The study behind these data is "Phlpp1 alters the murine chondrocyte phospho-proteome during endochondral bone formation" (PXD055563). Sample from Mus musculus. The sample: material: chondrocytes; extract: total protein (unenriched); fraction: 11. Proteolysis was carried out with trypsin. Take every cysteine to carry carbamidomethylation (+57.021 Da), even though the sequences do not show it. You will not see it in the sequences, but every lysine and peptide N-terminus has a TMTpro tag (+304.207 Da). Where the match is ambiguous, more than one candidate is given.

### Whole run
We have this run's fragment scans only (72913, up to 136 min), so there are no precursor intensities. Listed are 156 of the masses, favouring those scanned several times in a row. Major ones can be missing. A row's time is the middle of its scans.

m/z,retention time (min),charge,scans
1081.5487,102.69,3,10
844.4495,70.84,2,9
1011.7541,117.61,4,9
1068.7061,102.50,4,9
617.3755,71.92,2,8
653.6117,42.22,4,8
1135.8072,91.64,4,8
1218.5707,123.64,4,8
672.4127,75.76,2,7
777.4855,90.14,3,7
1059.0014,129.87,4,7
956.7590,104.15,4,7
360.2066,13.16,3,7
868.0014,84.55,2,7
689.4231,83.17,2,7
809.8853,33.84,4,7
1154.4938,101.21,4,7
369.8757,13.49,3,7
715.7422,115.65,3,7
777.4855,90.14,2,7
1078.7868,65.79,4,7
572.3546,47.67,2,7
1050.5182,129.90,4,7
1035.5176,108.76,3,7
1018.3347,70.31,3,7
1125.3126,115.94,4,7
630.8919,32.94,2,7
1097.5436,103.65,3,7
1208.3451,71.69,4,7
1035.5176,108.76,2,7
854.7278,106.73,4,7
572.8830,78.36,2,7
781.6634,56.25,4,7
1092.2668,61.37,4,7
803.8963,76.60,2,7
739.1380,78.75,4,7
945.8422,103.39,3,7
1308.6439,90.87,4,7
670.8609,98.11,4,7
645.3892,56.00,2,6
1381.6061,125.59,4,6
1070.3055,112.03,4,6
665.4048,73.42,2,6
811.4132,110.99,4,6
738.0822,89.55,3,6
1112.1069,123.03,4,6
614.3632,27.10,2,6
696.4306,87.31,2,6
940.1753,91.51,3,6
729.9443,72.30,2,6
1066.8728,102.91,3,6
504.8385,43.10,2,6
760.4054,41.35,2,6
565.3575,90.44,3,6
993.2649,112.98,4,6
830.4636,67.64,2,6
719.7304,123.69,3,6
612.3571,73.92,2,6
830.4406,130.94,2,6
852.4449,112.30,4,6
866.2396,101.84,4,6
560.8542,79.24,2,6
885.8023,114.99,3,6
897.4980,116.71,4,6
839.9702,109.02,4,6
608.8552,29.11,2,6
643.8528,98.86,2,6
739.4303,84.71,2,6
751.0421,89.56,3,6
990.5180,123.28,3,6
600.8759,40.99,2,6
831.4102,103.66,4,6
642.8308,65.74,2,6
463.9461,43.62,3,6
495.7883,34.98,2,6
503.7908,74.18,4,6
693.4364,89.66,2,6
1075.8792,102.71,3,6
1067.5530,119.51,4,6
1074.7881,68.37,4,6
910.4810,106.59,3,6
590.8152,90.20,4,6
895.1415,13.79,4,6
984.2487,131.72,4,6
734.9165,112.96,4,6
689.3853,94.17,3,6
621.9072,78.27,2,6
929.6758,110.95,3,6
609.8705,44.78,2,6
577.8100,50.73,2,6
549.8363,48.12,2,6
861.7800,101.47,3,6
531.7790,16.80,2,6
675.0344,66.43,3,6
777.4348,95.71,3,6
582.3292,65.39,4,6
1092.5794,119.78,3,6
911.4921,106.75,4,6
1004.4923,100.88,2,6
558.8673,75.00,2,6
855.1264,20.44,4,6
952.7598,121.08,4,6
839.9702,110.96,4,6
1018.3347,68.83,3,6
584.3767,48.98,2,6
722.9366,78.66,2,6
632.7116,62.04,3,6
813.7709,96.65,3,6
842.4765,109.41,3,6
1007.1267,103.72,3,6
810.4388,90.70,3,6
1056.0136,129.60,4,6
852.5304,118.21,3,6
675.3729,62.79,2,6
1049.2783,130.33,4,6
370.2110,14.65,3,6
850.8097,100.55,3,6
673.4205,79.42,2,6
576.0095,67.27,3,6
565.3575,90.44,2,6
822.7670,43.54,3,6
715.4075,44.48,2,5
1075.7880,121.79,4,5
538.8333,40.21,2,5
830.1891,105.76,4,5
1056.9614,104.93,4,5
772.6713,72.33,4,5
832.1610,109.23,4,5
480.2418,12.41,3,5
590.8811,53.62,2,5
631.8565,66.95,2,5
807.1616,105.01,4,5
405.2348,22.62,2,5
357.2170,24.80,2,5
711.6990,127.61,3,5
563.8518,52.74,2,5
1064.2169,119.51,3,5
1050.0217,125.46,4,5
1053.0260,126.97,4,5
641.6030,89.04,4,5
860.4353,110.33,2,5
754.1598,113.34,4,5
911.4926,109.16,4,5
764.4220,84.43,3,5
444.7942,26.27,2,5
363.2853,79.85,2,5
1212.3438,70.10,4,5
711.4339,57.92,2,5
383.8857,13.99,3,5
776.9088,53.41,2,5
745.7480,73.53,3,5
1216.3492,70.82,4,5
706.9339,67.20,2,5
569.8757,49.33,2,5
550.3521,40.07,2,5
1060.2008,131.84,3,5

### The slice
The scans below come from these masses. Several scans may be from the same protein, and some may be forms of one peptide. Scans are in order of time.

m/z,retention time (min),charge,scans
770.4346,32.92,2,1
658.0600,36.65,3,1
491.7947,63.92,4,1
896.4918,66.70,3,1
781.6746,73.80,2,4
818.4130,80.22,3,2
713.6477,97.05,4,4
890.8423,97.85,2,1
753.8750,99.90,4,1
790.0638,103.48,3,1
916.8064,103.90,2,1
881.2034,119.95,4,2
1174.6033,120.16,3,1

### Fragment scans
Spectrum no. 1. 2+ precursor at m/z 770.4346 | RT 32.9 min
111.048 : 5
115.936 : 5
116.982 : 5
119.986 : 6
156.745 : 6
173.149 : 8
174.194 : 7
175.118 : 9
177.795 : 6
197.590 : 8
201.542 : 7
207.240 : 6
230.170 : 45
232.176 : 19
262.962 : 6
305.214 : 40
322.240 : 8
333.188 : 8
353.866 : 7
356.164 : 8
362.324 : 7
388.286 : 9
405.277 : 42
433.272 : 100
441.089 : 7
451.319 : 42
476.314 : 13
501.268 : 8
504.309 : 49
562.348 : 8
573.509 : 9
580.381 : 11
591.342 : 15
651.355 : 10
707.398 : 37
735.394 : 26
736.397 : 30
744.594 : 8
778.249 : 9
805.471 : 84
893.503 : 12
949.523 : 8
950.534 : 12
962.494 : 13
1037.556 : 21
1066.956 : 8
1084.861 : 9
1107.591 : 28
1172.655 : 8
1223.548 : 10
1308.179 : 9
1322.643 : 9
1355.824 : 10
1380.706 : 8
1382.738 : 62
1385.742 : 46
Putative IDs:
  QASGSPEQK: probable, 95%
Marked peaks:
mz,ion
305.214,intact tag
405.277,a1
433.272,b1
451.319,y1
476.314,a2
504.309,b2
562.348,y2-NH3
591.342,b3
707.398,a5
735.394,b5
805.471,y4
949.523,y6
1107.591,y8

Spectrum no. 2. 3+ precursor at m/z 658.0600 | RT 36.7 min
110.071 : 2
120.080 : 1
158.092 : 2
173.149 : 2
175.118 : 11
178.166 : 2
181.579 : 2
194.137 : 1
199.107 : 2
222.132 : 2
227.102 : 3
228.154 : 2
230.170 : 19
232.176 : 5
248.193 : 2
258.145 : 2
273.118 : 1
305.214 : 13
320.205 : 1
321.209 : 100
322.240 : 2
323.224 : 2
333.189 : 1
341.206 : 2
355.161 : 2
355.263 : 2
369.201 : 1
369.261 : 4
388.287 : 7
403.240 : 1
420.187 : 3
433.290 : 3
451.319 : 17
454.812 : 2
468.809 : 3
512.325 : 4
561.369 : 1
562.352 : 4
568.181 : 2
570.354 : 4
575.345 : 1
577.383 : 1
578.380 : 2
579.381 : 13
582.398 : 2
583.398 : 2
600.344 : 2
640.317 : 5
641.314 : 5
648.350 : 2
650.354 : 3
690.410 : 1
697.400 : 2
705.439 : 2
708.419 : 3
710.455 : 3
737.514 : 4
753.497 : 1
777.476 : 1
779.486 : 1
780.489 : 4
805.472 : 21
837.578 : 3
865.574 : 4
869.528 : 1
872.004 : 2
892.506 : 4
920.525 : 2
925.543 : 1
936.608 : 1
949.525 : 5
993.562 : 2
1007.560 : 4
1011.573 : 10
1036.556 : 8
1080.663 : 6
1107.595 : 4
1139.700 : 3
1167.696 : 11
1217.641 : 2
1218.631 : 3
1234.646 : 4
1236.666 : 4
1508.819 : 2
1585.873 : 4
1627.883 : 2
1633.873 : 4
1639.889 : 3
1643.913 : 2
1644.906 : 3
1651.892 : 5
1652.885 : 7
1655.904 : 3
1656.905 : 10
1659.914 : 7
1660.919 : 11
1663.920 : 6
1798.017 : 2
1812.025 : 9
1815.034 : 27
Compared with scan 1, the neutral mass is about 432.30 Da heavier. The peaks in common include that scan's y1, y4, y6 and y8. Moved by the same mass: that scan's b1 to 865.574 (b2 here), b2 to 936.608 (b3 here), b5 to 1167.696 (b6 here).
Putative IDs:
  KQASGSPEQK: confident, 99%
Marked peaks:
mz,ion
305.214,intact tag
355.161,internal-PEQ
369.261,b1 2+
403.240,y4 2+
433.290,b2 2+
451.319,y1
468.809,b3 2+
512.325,b4 2+
561.369,y2-H2O
562.352,y2-NH3
575.345,b6-H2O 2+
579.381,y2
690.410,y3-H2O
697.400,b8 2+
708.419,y3
737.514,b1
805.472,y4
837.578,a2
865.574,b2
892.506,y5
936.608,b3
949.525,y6
1036.556,y7
1080.663,b5
1107.595,y8
1139.700,a6
1167.696,b6
1217.641,y9-H2O
1218.631,y9-NH3

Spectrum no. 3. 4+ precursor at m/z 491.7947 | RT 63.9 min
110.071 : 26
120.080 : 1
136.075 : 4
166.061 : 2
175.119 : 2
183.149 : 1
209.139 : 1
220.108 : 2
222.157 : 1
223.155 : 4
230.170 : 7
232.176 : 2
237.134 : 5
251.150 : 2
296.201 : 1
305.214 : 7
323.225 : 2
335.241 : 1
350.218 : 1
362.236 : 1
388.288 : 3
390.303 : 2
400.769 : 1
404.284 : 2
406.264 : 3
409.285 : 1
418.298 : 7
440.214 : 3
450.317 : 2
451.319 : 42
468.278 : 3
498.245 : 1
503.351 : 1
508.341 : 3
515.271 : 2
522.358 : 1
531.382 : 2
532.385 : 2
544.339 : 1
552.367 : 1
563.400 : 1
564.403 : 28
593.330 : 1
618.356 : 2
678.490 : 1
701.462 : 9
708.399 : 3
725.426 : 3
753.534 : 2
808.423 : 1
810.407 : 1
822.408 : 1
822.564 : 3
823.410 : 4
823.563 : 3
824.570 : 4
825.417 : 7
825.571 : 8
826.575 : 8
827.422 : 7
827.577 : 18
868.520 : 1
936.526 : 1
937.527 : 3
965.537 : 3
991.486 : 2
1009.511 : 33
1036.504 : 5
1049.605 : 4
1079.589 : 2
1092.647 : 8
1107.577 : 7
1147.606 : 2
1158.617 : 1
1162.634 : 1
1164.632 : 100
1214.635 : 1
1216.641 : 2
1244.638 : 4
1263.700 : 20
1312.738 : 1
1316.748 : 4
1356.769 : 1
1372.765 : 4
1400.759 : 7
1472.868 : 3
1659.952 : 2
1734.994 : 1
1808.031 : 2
Putative IDs:
  TYRPLNDVHIK: confident, 99%
Marked peaks:
mz,ion
110.071,imm(H)
136.075,imm(Y)
209.139,internal-VH-CO
223.155,internal-HI-CO
237.134,internal-VH
251.150,internal-HI
305.214,intact tag
350.218,internal-VHI
400.769,y4 2+
406.264,b1
440.214,internal-PLND
451.319,y1
564.403,y2
701.462,y3
708.399,b3-NH3
725.426,b3
1049.605,b6
1147.606,b7-NH3
1164.632,b7
1263.700,b8
1372.765,a9
1400.759,b9

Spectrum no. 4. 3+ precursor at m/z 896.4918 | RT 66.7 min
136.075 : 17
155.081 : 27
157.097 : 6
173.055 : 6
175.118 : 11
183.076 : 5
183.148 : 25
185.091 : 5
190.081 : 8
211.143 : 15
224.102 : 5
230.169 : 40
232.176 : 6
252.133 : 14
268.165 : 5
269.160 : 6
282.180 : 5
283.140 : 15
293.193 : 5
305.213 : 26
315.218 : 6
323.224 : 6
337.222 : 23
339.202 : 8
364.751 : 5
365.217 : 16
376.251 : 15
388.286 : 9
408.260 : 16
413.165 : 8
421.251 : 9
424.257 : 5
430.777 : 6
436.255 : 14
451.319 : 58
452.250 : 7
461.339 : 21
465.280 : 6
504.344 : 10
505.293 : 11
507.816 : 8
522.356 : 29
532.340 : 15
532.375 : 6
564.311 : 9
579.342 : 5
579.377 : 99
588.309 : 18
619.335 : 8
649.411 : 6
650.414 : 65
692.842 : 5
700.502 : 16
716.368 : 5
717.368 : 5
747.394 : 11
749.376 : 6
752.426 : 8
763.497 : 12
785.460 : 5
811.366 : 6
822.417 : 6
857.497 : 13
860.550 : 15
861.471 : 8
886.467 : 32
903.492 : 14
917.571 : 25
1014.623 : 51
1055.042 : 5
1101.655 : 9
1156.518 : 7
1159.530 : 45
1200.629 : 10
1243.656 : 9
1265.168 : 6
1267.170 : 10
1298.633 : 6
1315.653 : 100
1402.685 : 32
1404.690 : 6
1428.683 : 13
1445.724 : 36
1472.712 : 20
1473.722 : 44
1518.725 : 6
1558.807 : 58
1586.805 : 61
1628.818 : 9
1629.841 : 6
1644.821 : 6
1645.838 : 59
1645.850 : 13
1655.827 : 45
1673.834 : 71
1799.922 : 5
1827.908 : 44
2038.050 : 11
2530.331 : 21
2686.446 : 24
Putative IDs:
  AENQRPAEDSALSPGPLAGAK: confident, 99%
Marked peaks:
mz,ion
155.081,internal-PG
157.097,internal-SP-CO
183.148,internal-PL-CO
185.091,internal-SP
211.143,internal-PL
252.133,internal-PGP
268.165,internal-GPL
282.180,internal-PLA
305.213,intact tag
339.202,internal-GPLA
365.217,internal-PGPL
376.251,b1
413.165,internal-PAED
430.777,y6 2+
436.255,internal-PGPLA
451.319,y1
452.250,b5 2+
504.344,y2-H2O
505.293,b2
507.816,y8 2+
522.356,y2
579.377,y3
619.335,b3
650.414,y4
692.842,b10-H2O 2+
747.394,b4
763.497,y5
860.550,y6
886.467,b5-NH3
903.492,b5
917.571,y7
1014.623,y8
1055.042,b18 2+
1101.655,y9
1200.629,b8
1298.633,b9-NH3
1315.653,b9
1402.685,b10
1445.724,a11
1473.722,b11
1558.807,a12
1586.805,b12
1645.838,a13
1655.827,b13-H2O
1673.834,b13
1799.922,a15
1827.908,b15
2038.050,b17

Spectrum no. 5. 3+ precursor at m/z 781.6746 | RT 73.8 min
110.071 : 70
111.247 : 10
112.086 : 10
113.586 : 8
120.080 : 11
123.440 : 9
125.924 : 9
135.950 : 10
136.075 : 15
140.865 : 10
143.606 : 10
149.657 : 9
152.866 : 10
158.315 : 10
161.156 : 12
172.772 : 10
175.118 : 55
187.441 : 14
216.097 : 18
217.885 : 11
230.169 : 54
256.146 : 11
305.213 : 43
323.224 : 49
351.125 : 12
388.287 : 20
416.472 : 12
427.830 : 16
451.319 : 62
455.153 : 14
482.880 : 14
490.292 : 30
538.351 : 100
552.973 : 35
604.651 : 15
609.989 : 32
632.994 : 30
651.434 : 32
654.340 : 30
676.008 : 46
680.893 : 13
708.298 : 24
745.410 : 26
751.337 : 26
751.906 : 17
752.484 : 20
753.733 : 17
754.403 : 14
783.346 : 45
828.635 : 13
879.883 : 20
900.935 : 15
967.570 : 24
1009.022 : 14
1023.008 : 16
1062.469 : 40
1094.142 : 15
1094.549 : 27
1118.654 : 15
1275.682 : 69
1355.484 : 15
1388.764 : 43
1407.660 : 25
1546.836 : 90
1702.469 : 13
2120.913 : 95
Putative IDs: unknown

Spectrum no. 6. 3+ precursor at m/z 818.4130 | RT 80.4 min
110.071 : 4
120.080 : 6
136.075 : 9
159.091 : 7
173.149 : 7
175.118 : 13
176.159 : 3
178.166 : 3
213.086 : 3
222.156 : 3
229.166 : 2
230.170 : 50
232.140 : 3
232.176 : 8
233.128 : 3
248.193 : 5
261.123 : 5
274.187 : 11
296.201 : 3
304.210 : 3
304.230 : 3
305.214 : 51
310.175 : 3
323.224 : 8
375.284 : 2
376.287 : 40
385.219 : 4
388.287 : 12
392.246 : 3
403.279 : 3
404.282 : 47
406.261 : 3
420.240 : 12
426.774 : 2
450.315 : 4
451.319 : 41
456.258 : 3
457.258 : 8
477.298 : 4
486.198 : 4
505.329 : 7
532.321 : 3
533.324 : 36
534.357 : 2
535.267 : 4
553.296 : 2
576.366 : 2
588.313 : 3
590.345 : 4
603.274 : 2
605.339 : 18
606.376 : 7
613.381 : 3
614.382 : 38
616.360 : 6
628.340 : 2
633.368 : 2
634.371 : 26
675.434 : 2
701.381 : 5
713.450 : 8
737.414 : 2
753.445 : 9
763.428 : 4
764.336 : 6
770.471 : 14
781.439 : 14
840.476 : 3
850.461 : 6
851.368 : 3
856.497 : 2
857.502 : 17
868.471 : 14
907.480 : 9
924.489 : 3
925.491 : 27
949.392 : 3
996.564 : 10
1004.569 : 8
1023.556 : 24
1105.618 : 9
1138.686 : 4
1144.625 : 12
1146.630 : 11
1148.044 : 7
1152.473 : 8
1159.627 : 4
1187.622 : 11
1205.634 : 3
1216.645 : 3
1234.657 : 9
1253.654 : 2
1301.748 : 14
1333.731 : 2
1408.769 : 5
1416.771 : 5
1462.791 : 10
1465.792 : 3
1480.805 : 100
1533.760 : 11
Putative IDs:
  N[Deamidated]DNDSWDYTKPYLGR: probable, 90%
Marked peaks:
mz,ion
136.075,imm(Y)
159.091,imm(W)
175.118,y1
232.140,y2
305.214,intact tag
392.246,a1
420.240,b1
535.267,b2
588.313,y5-NH3
605.339,y5
764.336,b4
851.368,b5
1138.686,y7
1152.473,b7
1301.748,y8
1416.771,y9

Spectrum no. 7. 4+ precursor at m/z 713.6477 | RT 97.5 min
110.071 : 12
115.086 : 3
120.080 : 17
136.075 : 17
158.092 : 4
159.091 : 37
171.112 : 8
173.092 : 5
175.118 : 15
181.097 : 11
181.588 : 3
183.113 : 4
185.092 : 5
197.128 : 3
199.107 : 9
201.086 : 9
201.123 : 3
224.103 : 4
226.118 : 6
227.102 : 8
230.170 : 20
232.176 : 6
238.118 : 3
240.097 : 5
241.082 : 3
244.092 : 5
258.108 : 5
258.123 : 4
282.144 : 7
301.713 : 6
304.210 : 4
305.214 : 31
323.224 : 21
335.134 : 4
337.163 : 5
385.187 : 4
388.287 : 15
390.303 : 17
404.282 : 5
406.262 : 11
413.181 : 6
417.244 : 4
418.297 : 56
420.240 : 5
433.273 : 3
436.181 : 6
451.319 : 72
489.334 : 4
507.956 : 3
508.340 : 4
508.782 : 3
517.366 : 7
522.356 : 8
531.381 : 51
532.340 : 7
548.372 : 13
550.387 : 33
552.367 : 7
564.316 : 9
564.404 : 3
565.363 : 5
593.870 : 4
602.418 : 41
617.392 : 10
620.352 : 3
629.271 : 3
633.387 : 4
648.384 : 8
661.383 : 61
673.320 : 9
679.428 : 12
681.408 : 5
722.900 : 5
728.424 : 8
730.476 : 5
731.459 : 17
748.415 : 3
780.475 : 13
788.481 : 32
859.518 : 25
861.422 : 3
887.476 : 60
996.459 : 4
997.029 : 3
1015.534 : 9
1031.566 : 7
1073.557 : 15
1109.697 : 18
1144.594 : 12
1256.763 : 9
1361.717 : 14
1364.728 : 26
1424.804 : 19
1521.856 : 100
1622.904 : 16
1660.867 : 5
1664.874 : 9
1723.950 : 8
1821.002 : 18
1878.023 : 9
Putative IDs:
  IIAEGAN[Deamidated]GPTTPEADKIFLER: confident, 98%
Marked peaks:
mz,ion
120.080,imm(F)
158.092,y1-NH3
175.118,y1
240.097,internal-AEG-H2O
244.092,internal-GAN[Deamidated]
258.108,internal-AEG
305.214,intact tag
390.303,a1
417.244,y3
418.297,b1
507.956,y10 3+
531.381,b2
564.316,y4
602.418,b3
648.384,y8 2+
731.459,b4
748.415,internal-EADK
788.481,b5
859.518,b6
997.029,y15 2+
1031.566,b8
1109.697,y6
1424.804,y9
1521.856,y10
1622.904,y11
1723.950,y12
1821.002,y13
1878.023,y14

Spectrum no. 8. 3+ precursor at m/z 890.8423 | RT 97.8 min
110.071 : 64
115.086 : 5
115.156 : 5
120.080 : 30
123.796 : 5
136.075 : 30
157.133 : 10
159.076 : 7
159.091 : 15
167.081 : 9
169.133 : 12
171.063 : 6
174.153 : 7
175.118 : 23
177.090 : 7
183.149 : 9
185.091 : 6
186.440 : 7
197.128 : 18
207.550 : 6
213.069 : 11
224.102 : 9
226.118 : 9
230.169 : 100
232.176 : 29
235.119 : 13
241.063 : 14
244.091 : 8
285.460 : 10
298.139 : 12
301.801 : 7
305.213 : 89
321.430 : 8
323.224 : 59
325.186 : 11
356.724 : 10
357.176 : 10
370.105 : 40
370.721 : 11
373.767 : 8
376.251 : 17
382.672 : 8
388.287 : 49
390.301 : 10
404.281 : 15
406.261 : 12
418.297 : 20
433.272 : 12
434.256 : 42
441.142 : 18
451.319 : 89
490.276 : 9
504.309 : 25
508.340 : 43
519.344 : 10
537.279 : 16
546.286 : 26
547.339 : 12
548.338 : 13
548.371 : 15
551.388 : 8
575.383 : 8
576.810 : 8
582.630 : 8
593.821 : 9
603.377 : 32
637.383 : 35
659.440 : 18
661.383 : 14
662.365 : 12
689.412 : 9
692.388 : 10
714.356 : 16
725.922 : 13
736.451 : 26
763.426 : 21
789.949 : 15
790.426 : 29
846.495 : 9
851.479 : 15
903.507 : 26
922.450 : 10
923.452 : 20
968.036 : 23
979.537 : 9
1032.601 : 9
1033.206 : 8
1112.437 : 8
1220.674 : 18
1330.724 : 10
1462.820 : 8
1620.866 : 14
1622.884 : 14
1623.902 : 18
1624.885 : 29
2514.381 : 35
Putative IDs:
  ELNELKDQIQDVEGK: confident, 99%
Marked peaks:
mz,ion
305.213,intact tag
357.176,internal-LNE
406.261,a1
434.256,b1
451.319,y1
490.276,y6 2+
508.340,y2
519.344,a2
547.339,b2
637.383,y3
661.383,b3
725.922,b7 2+
736.451,y4
789.949,b8 2+
790.426,b4
846.495,b9 2+
851.479,y5
903.507,b5
968.036,b11 2+
979.537,y6
1220.674,y8

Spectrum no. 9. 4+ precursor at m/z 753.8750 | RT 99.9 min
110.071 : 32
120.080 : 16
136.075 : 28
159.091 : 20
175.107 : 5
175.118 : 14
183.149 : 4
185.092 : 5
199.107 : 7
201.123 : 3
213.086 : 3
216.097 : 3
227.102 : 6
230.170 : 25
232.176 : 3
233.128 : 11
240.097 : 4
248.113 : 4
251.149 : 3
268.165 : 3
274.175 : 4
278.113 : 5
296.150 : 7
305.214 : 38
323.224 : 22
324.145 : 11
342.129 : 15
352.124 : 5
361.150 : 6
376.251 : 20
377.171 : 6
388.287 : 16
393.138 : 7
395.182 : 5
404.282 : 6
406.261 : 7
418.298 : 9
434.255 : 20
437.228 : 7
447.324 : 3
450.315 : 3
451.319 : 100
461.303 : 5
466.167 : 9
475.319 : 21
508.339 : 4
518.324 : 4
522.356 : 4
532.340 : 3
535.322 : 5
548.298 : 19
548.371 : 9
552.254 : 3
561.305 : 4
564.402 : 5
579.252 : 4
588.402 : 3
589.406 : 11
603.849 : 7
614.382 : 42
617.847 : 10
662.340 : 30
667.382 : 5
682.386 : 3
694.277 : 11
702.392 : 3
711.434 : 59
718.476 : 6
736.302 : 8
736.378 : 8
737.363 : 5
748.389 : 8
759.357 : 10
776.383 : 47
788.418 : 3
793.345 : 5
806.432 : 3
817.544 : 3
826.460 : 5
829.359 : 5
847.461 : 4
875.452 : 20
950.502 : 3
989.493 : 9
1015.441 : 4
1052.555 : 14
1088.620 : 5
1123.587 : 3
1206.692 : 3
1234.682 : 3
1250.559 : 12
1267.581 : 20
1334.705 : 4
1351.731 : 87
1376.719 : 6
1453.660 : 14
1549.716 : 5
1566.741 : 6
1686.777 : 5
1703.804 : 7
Putative IDs:
  ENNNVNYDWIHWAPEDPYK: confident, 99%
Marked peaks:
mz,ion
110.071,imm(H)
136.075,imm(Y)
159.091,imm(W)
185.092,internal-DP-CO
199.107,internal-PE-CO
213.086,internal-DP
227.102,internal-PE
251.149,internal-IH
278.113,internal-NY
296.150,internal-HW-CO
305.214,intact tag
324.145,internal-HW
342.129,internal-PED
393.138,internal-NYD
395.182,internal-HWA
406.261,a1
434.255,b1
437.228,internal-WIH
451.319,y1
548.298,b2
552.254,internal-DWIH
614.382,y2
662.340,b3
711.434,y3
748.389,a4
759.357,b4-NH3
776.383,b4
826.460,y4
847.461,a5
875.452,b5
989.493,b6
1052.555,y6
1123.587,y7
1250.559,b8-NH3
1267.581,b8
1453.660,b9
1549.716,b10-NH3
1566.741,b10
1686.777,b11-NH3
1703.804,b11

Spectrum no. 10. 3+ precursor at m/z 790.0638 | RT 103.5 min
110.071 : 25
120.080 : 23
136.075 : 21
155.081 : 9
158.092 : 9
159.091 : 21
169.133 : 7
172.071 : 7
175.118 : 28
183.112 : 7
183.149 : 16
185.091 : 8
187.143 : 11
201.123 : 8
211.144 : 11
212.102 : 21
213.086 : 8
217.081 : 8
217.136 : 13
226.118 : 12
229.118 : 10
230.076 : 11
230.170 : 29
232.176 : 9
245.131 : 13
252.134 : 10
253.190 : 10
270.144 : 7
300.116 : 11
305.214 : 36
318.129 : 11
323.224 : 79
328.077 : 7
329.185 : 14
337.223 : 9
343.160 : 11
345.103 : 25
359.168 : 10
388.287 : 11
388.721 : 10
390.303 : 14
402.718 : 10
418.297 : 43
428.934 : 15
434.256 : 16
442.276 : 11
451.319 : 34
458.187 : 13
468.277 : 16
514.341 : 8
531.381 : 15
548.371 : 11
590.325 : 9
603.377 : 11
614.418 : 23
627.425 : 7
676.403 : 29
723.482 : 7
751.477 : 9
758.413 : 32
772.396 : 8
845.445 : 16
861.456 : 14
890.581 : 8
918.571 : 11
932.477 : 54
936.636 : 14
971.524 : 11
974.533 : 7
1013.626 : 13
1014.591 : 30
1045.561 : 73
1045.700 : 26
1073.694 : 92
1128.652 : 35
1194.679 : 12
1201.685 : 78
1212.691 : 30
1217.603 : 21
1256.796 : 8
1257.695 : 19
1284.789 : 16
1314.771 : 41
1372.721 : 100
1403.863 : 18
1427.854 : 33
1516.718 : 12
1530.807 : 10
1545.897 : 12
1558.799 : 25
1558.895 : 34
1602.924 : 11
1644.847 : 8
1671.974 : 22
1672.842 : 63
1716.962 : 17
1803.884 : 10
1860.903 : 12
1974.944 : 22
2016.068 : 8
Putative IDs:
  EFKDEDWNMGNIVY: confident, 99%
Marked peaks:
mz,ion
120.080,imm(F)
136.075,imm(Y)
159.091,imm(W)
305.214,intact tag
434.256,b1
1013.626,b3
1128.652,b4
1257.695,b5
1372.721,b6
1530.807,a7
1558.799,b7
1644.847,a8
1672.842,b8
1803.884,b9
1860.903,b10
1974.944,b11

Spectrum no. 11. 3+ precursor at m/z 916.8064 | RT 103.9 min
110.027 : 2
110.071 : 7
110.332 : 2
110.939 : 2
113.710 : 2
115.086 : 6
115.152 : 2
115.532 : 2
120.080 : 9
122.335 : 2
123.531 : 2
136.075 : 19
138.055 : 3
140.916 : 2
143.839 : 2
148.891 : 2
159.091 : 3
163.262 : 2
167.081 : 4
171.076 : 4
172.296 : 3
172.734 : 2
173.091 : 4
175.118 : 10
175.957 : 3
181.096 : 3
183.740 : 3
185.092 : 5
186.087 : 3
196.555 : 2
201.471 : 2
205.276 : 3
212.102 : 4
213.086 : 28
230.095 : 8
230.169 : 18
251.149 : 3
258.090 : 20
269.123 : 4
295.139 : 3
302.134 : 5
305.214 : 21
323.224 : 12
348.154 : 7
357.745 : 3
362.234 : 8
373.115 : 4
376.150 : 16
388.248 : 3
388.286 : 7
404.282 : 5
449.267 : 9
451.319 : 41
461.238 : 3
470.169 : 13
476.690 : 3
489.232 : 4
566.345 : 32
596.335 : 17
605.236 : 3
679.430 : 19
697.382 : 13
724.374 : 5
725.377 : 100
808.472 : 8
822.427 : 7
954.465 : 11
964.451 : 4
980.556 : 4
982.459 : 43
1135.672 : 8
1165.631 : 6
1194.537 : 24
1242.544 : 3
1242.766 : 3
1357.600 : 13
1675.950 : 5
Putative IDs:
  GSFEPCPDYILGQTAEIDK: confident, 99%
Marked peaks:
mz,ion
120.080,imm(F)
136.075,imm(Y)
173.091,internal-TA
185.092,internal-PD-CO
186.087,internal-GQ
213.086,internal-PD
230.095,internal-PC-CO
258.090,internal-PC
302.134,internal-TAE
305.214,intact tag
362.234,b1
373.115,internal-CPD
376.150,internal-PDY
449.267,b2
451.319,y1
470.169,internal-PCPD
489.232,internal-PDYI
566.345,y2
596.335,b3
679.430,y3
697.382,a4
725.377,b4
808.472,y4
822.427,b5
954.465,a6
964.451,b6-H2O
980.556,y6
982.459,b6
1165.631,y8
1194.537,b8
1357.600,b9

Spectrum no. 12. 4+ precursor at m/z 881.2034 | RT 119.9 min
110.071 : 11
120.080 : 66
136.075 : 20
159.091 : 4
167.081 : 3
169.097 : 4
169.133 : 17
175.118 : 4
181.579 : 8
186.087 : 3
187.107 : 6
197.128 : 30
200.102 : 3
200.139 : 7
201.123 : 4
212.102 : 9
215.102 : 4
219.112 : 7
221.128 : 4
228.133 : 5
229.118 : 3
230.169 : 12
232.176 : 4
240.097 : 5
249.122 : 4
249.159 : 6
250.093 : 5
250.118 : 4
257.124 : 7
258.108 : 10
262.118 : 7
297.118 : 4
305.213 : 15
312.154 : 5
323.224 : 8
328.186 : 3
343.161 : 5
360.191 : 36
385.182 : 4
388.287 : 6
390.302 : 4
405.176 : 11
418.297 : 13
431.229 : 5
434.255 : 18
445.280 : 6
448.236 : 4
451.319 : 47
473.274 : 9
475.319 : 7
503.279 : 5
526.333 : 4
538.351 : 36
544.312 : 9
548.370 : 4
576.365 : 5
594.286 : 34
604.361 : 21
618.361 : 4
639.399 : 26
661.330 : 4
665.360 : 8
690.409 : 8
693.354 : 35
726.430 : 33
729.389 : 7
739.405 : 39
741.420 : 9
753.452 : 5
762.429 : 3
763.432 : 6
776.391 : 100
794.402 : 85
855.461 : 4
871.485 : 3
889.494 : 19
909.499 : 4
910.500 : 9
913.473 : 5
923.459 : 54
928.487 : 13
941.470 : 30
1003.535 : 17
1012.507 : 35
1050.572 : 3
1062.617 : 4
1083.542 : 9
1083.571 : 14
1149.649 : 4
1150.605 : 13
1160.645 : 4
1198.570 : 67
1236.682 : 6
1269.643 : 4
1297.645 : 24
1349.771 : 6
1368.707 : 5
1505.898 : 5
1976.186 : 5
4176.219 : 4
Putative IDs:
  ECVTFAADVPVYIAGQQAFFNYSTSK: confident, 99%
Marked peaks:
mz,ion
120.080,imm(F)
136.075,imm(Y)
169.133,internal-VP-CO
186.087,internal-GQ
187.107,internal-DV-CO
197.128,internal-VP
200.102,internal-QA
201.123,internal-VT
215.102,internal-DV
219.112,internal-FA
221.128,internal-TF-CO
249.122,internal-TF
257.124,internal-QQ
258.108,internal-AAD
262.118,internal-FN
305.213,intact tag
312.154,internal-DVP
360.191,internal-PVY
385.182,internal-AGQQ
405.176,internal-FAAD
434.255,b1
451.319,y1
473.274,internal-PVYI
538.351,y2
544.312,internal-PVYIA
594.286,b2
639.399,y3
665.360,a3
693.354,b3
726.430,y4
776.391,b4-H2O
794.402,b4
871.485,y5-H2O
889.494,y5
913.473,a5
923.459,b5-H2O
941.470,b5
1003.535,y6
1012.507,b6
1083.542,b7
1150.605,y7
1198.570,b8
1269.643,a9
1297.645,b9
1368.707,y9

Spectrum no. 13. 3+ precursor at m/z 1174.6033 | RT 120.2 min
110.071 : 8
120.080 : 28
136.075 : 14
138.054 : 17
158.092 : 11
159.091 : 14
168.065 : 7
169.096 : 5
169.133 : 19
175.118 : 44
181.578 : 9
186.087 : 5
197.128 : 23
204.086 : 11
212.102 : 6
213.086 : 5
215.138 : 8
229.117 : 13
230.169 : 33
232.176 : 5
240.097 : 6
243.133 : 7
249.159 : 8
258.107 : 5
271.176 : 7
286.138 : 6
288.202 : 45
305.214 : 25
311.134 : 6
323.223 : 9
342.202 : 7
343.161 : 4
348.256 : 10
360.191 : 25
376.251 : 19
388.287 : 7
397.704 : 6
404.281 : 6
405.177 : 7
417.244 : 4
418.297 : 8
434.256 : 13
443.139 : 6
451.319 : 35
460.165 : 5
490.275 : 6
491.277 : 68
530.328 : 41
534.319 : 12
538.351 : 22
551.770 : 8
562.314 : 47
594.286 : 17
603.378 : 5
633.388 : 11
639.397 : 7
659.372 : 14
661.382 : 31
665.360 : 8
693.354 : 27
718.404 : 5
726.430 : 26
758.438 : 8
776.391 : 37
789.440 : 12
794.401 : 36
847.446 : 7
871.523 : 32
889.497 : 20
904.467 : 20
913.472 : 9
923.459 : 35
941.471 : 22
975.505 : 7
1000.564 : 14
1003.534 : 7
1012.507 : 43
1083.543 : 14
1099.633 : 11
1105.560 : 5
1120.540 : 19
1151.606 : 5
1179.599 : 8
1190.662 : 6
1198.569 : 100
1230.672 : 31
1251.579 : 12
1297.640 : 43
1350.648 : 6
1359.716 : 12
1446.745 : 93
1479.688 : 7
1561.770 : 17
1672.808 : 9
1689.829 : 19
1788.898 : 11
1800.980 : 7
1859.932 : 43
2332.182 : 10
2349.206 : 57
Same neutral mass as scan 12, at another charge and at about the same time. The peaks in common include scan 12's b8, b9, y1, y2, y3, y4, y5 and y6.
Putative IDs:
  ECVTFAADVPVYIAGQQAFFNYSTSK: confident, 99%
Marked peaks:
mz,ion
120.080,imm(F)
136.075,imm(Y)
258.107,internal-AAD
286.138,internal-ADV
305.214,intact tag
360.191,internal-PVY
405.177,internal-FAAD
434.256,b1
451.319,y1
538.351,y2
594.286,b2
639.397,y3
665.360,a3
693.354,b3
726.430,y4
776.391,b4-H2O
794.401,b4
889.497,y5
913.472,a5
923.459,b5-H2O
941.471,b5
1003.534,y6
1012.507,b6
1083.543,b7
1198.569,b8
1297.640,b9

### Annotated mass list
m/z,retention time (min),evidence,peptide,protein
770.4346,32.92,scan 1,QASGSPEQK,Lrrfip1
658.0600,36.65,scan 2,KQASGSPEQK,Lrrfip1
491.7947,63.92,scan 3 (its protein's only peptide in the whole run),TYRPLNDVHIK,Ppil3 (rests on one peptide)
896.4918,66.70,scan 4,AENQRPAEDSALSPGPLAGAK,Lrrfip1
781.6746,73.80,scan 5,unknown,-
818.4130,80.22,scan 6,N[Deamidated]DNDSWDYTKPYLGR,Hnrnpll
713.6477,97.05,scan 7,IIAEGAN[Deamidated]GPTTPEADKIFLER,Glud1
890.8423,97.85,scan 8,ELNELKDQIQDVEGK,a variant or close relative of Lrrfip1
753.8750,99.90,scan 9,ENNNVNYDWIHWAPEDPYK,Gbe1
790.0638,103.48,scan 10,EFKDEDWNMGNIVY,Gbe1
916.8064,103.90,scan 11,GSFEPCPDYILGQTAEIDK,Lrrfip1
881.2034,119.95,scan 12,ECVTFAADVPVYIAGQQAFFNYSTSK,Hnrnpll
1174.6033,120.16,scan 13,ECVTFAADVPVYIAGQQAFFNYSTSK,Hnrnpll

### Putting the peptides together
- Scans 1, 2, 4, 8 and 11: 5 peptides of Leucine-rich repeat flightless-interacting protein 1 (Lrrfip1, Q3UZ39) or of its close relatives.
- Scans 6, 12 and 13: 2 peptides of Heterogeneous nuclear ribonucleoprotein L-like (Hnrnpll, Q921F4). These scans cover residues 175-200 and 301-315 of its 591 residues.
- Scans 9 and 10: 2 peptides of 1,4-alpha-glucan-branching enzyme (Gbe1, Q9D6Y9). These scans cover residues 167-185 and 449-462 of its 702 residues.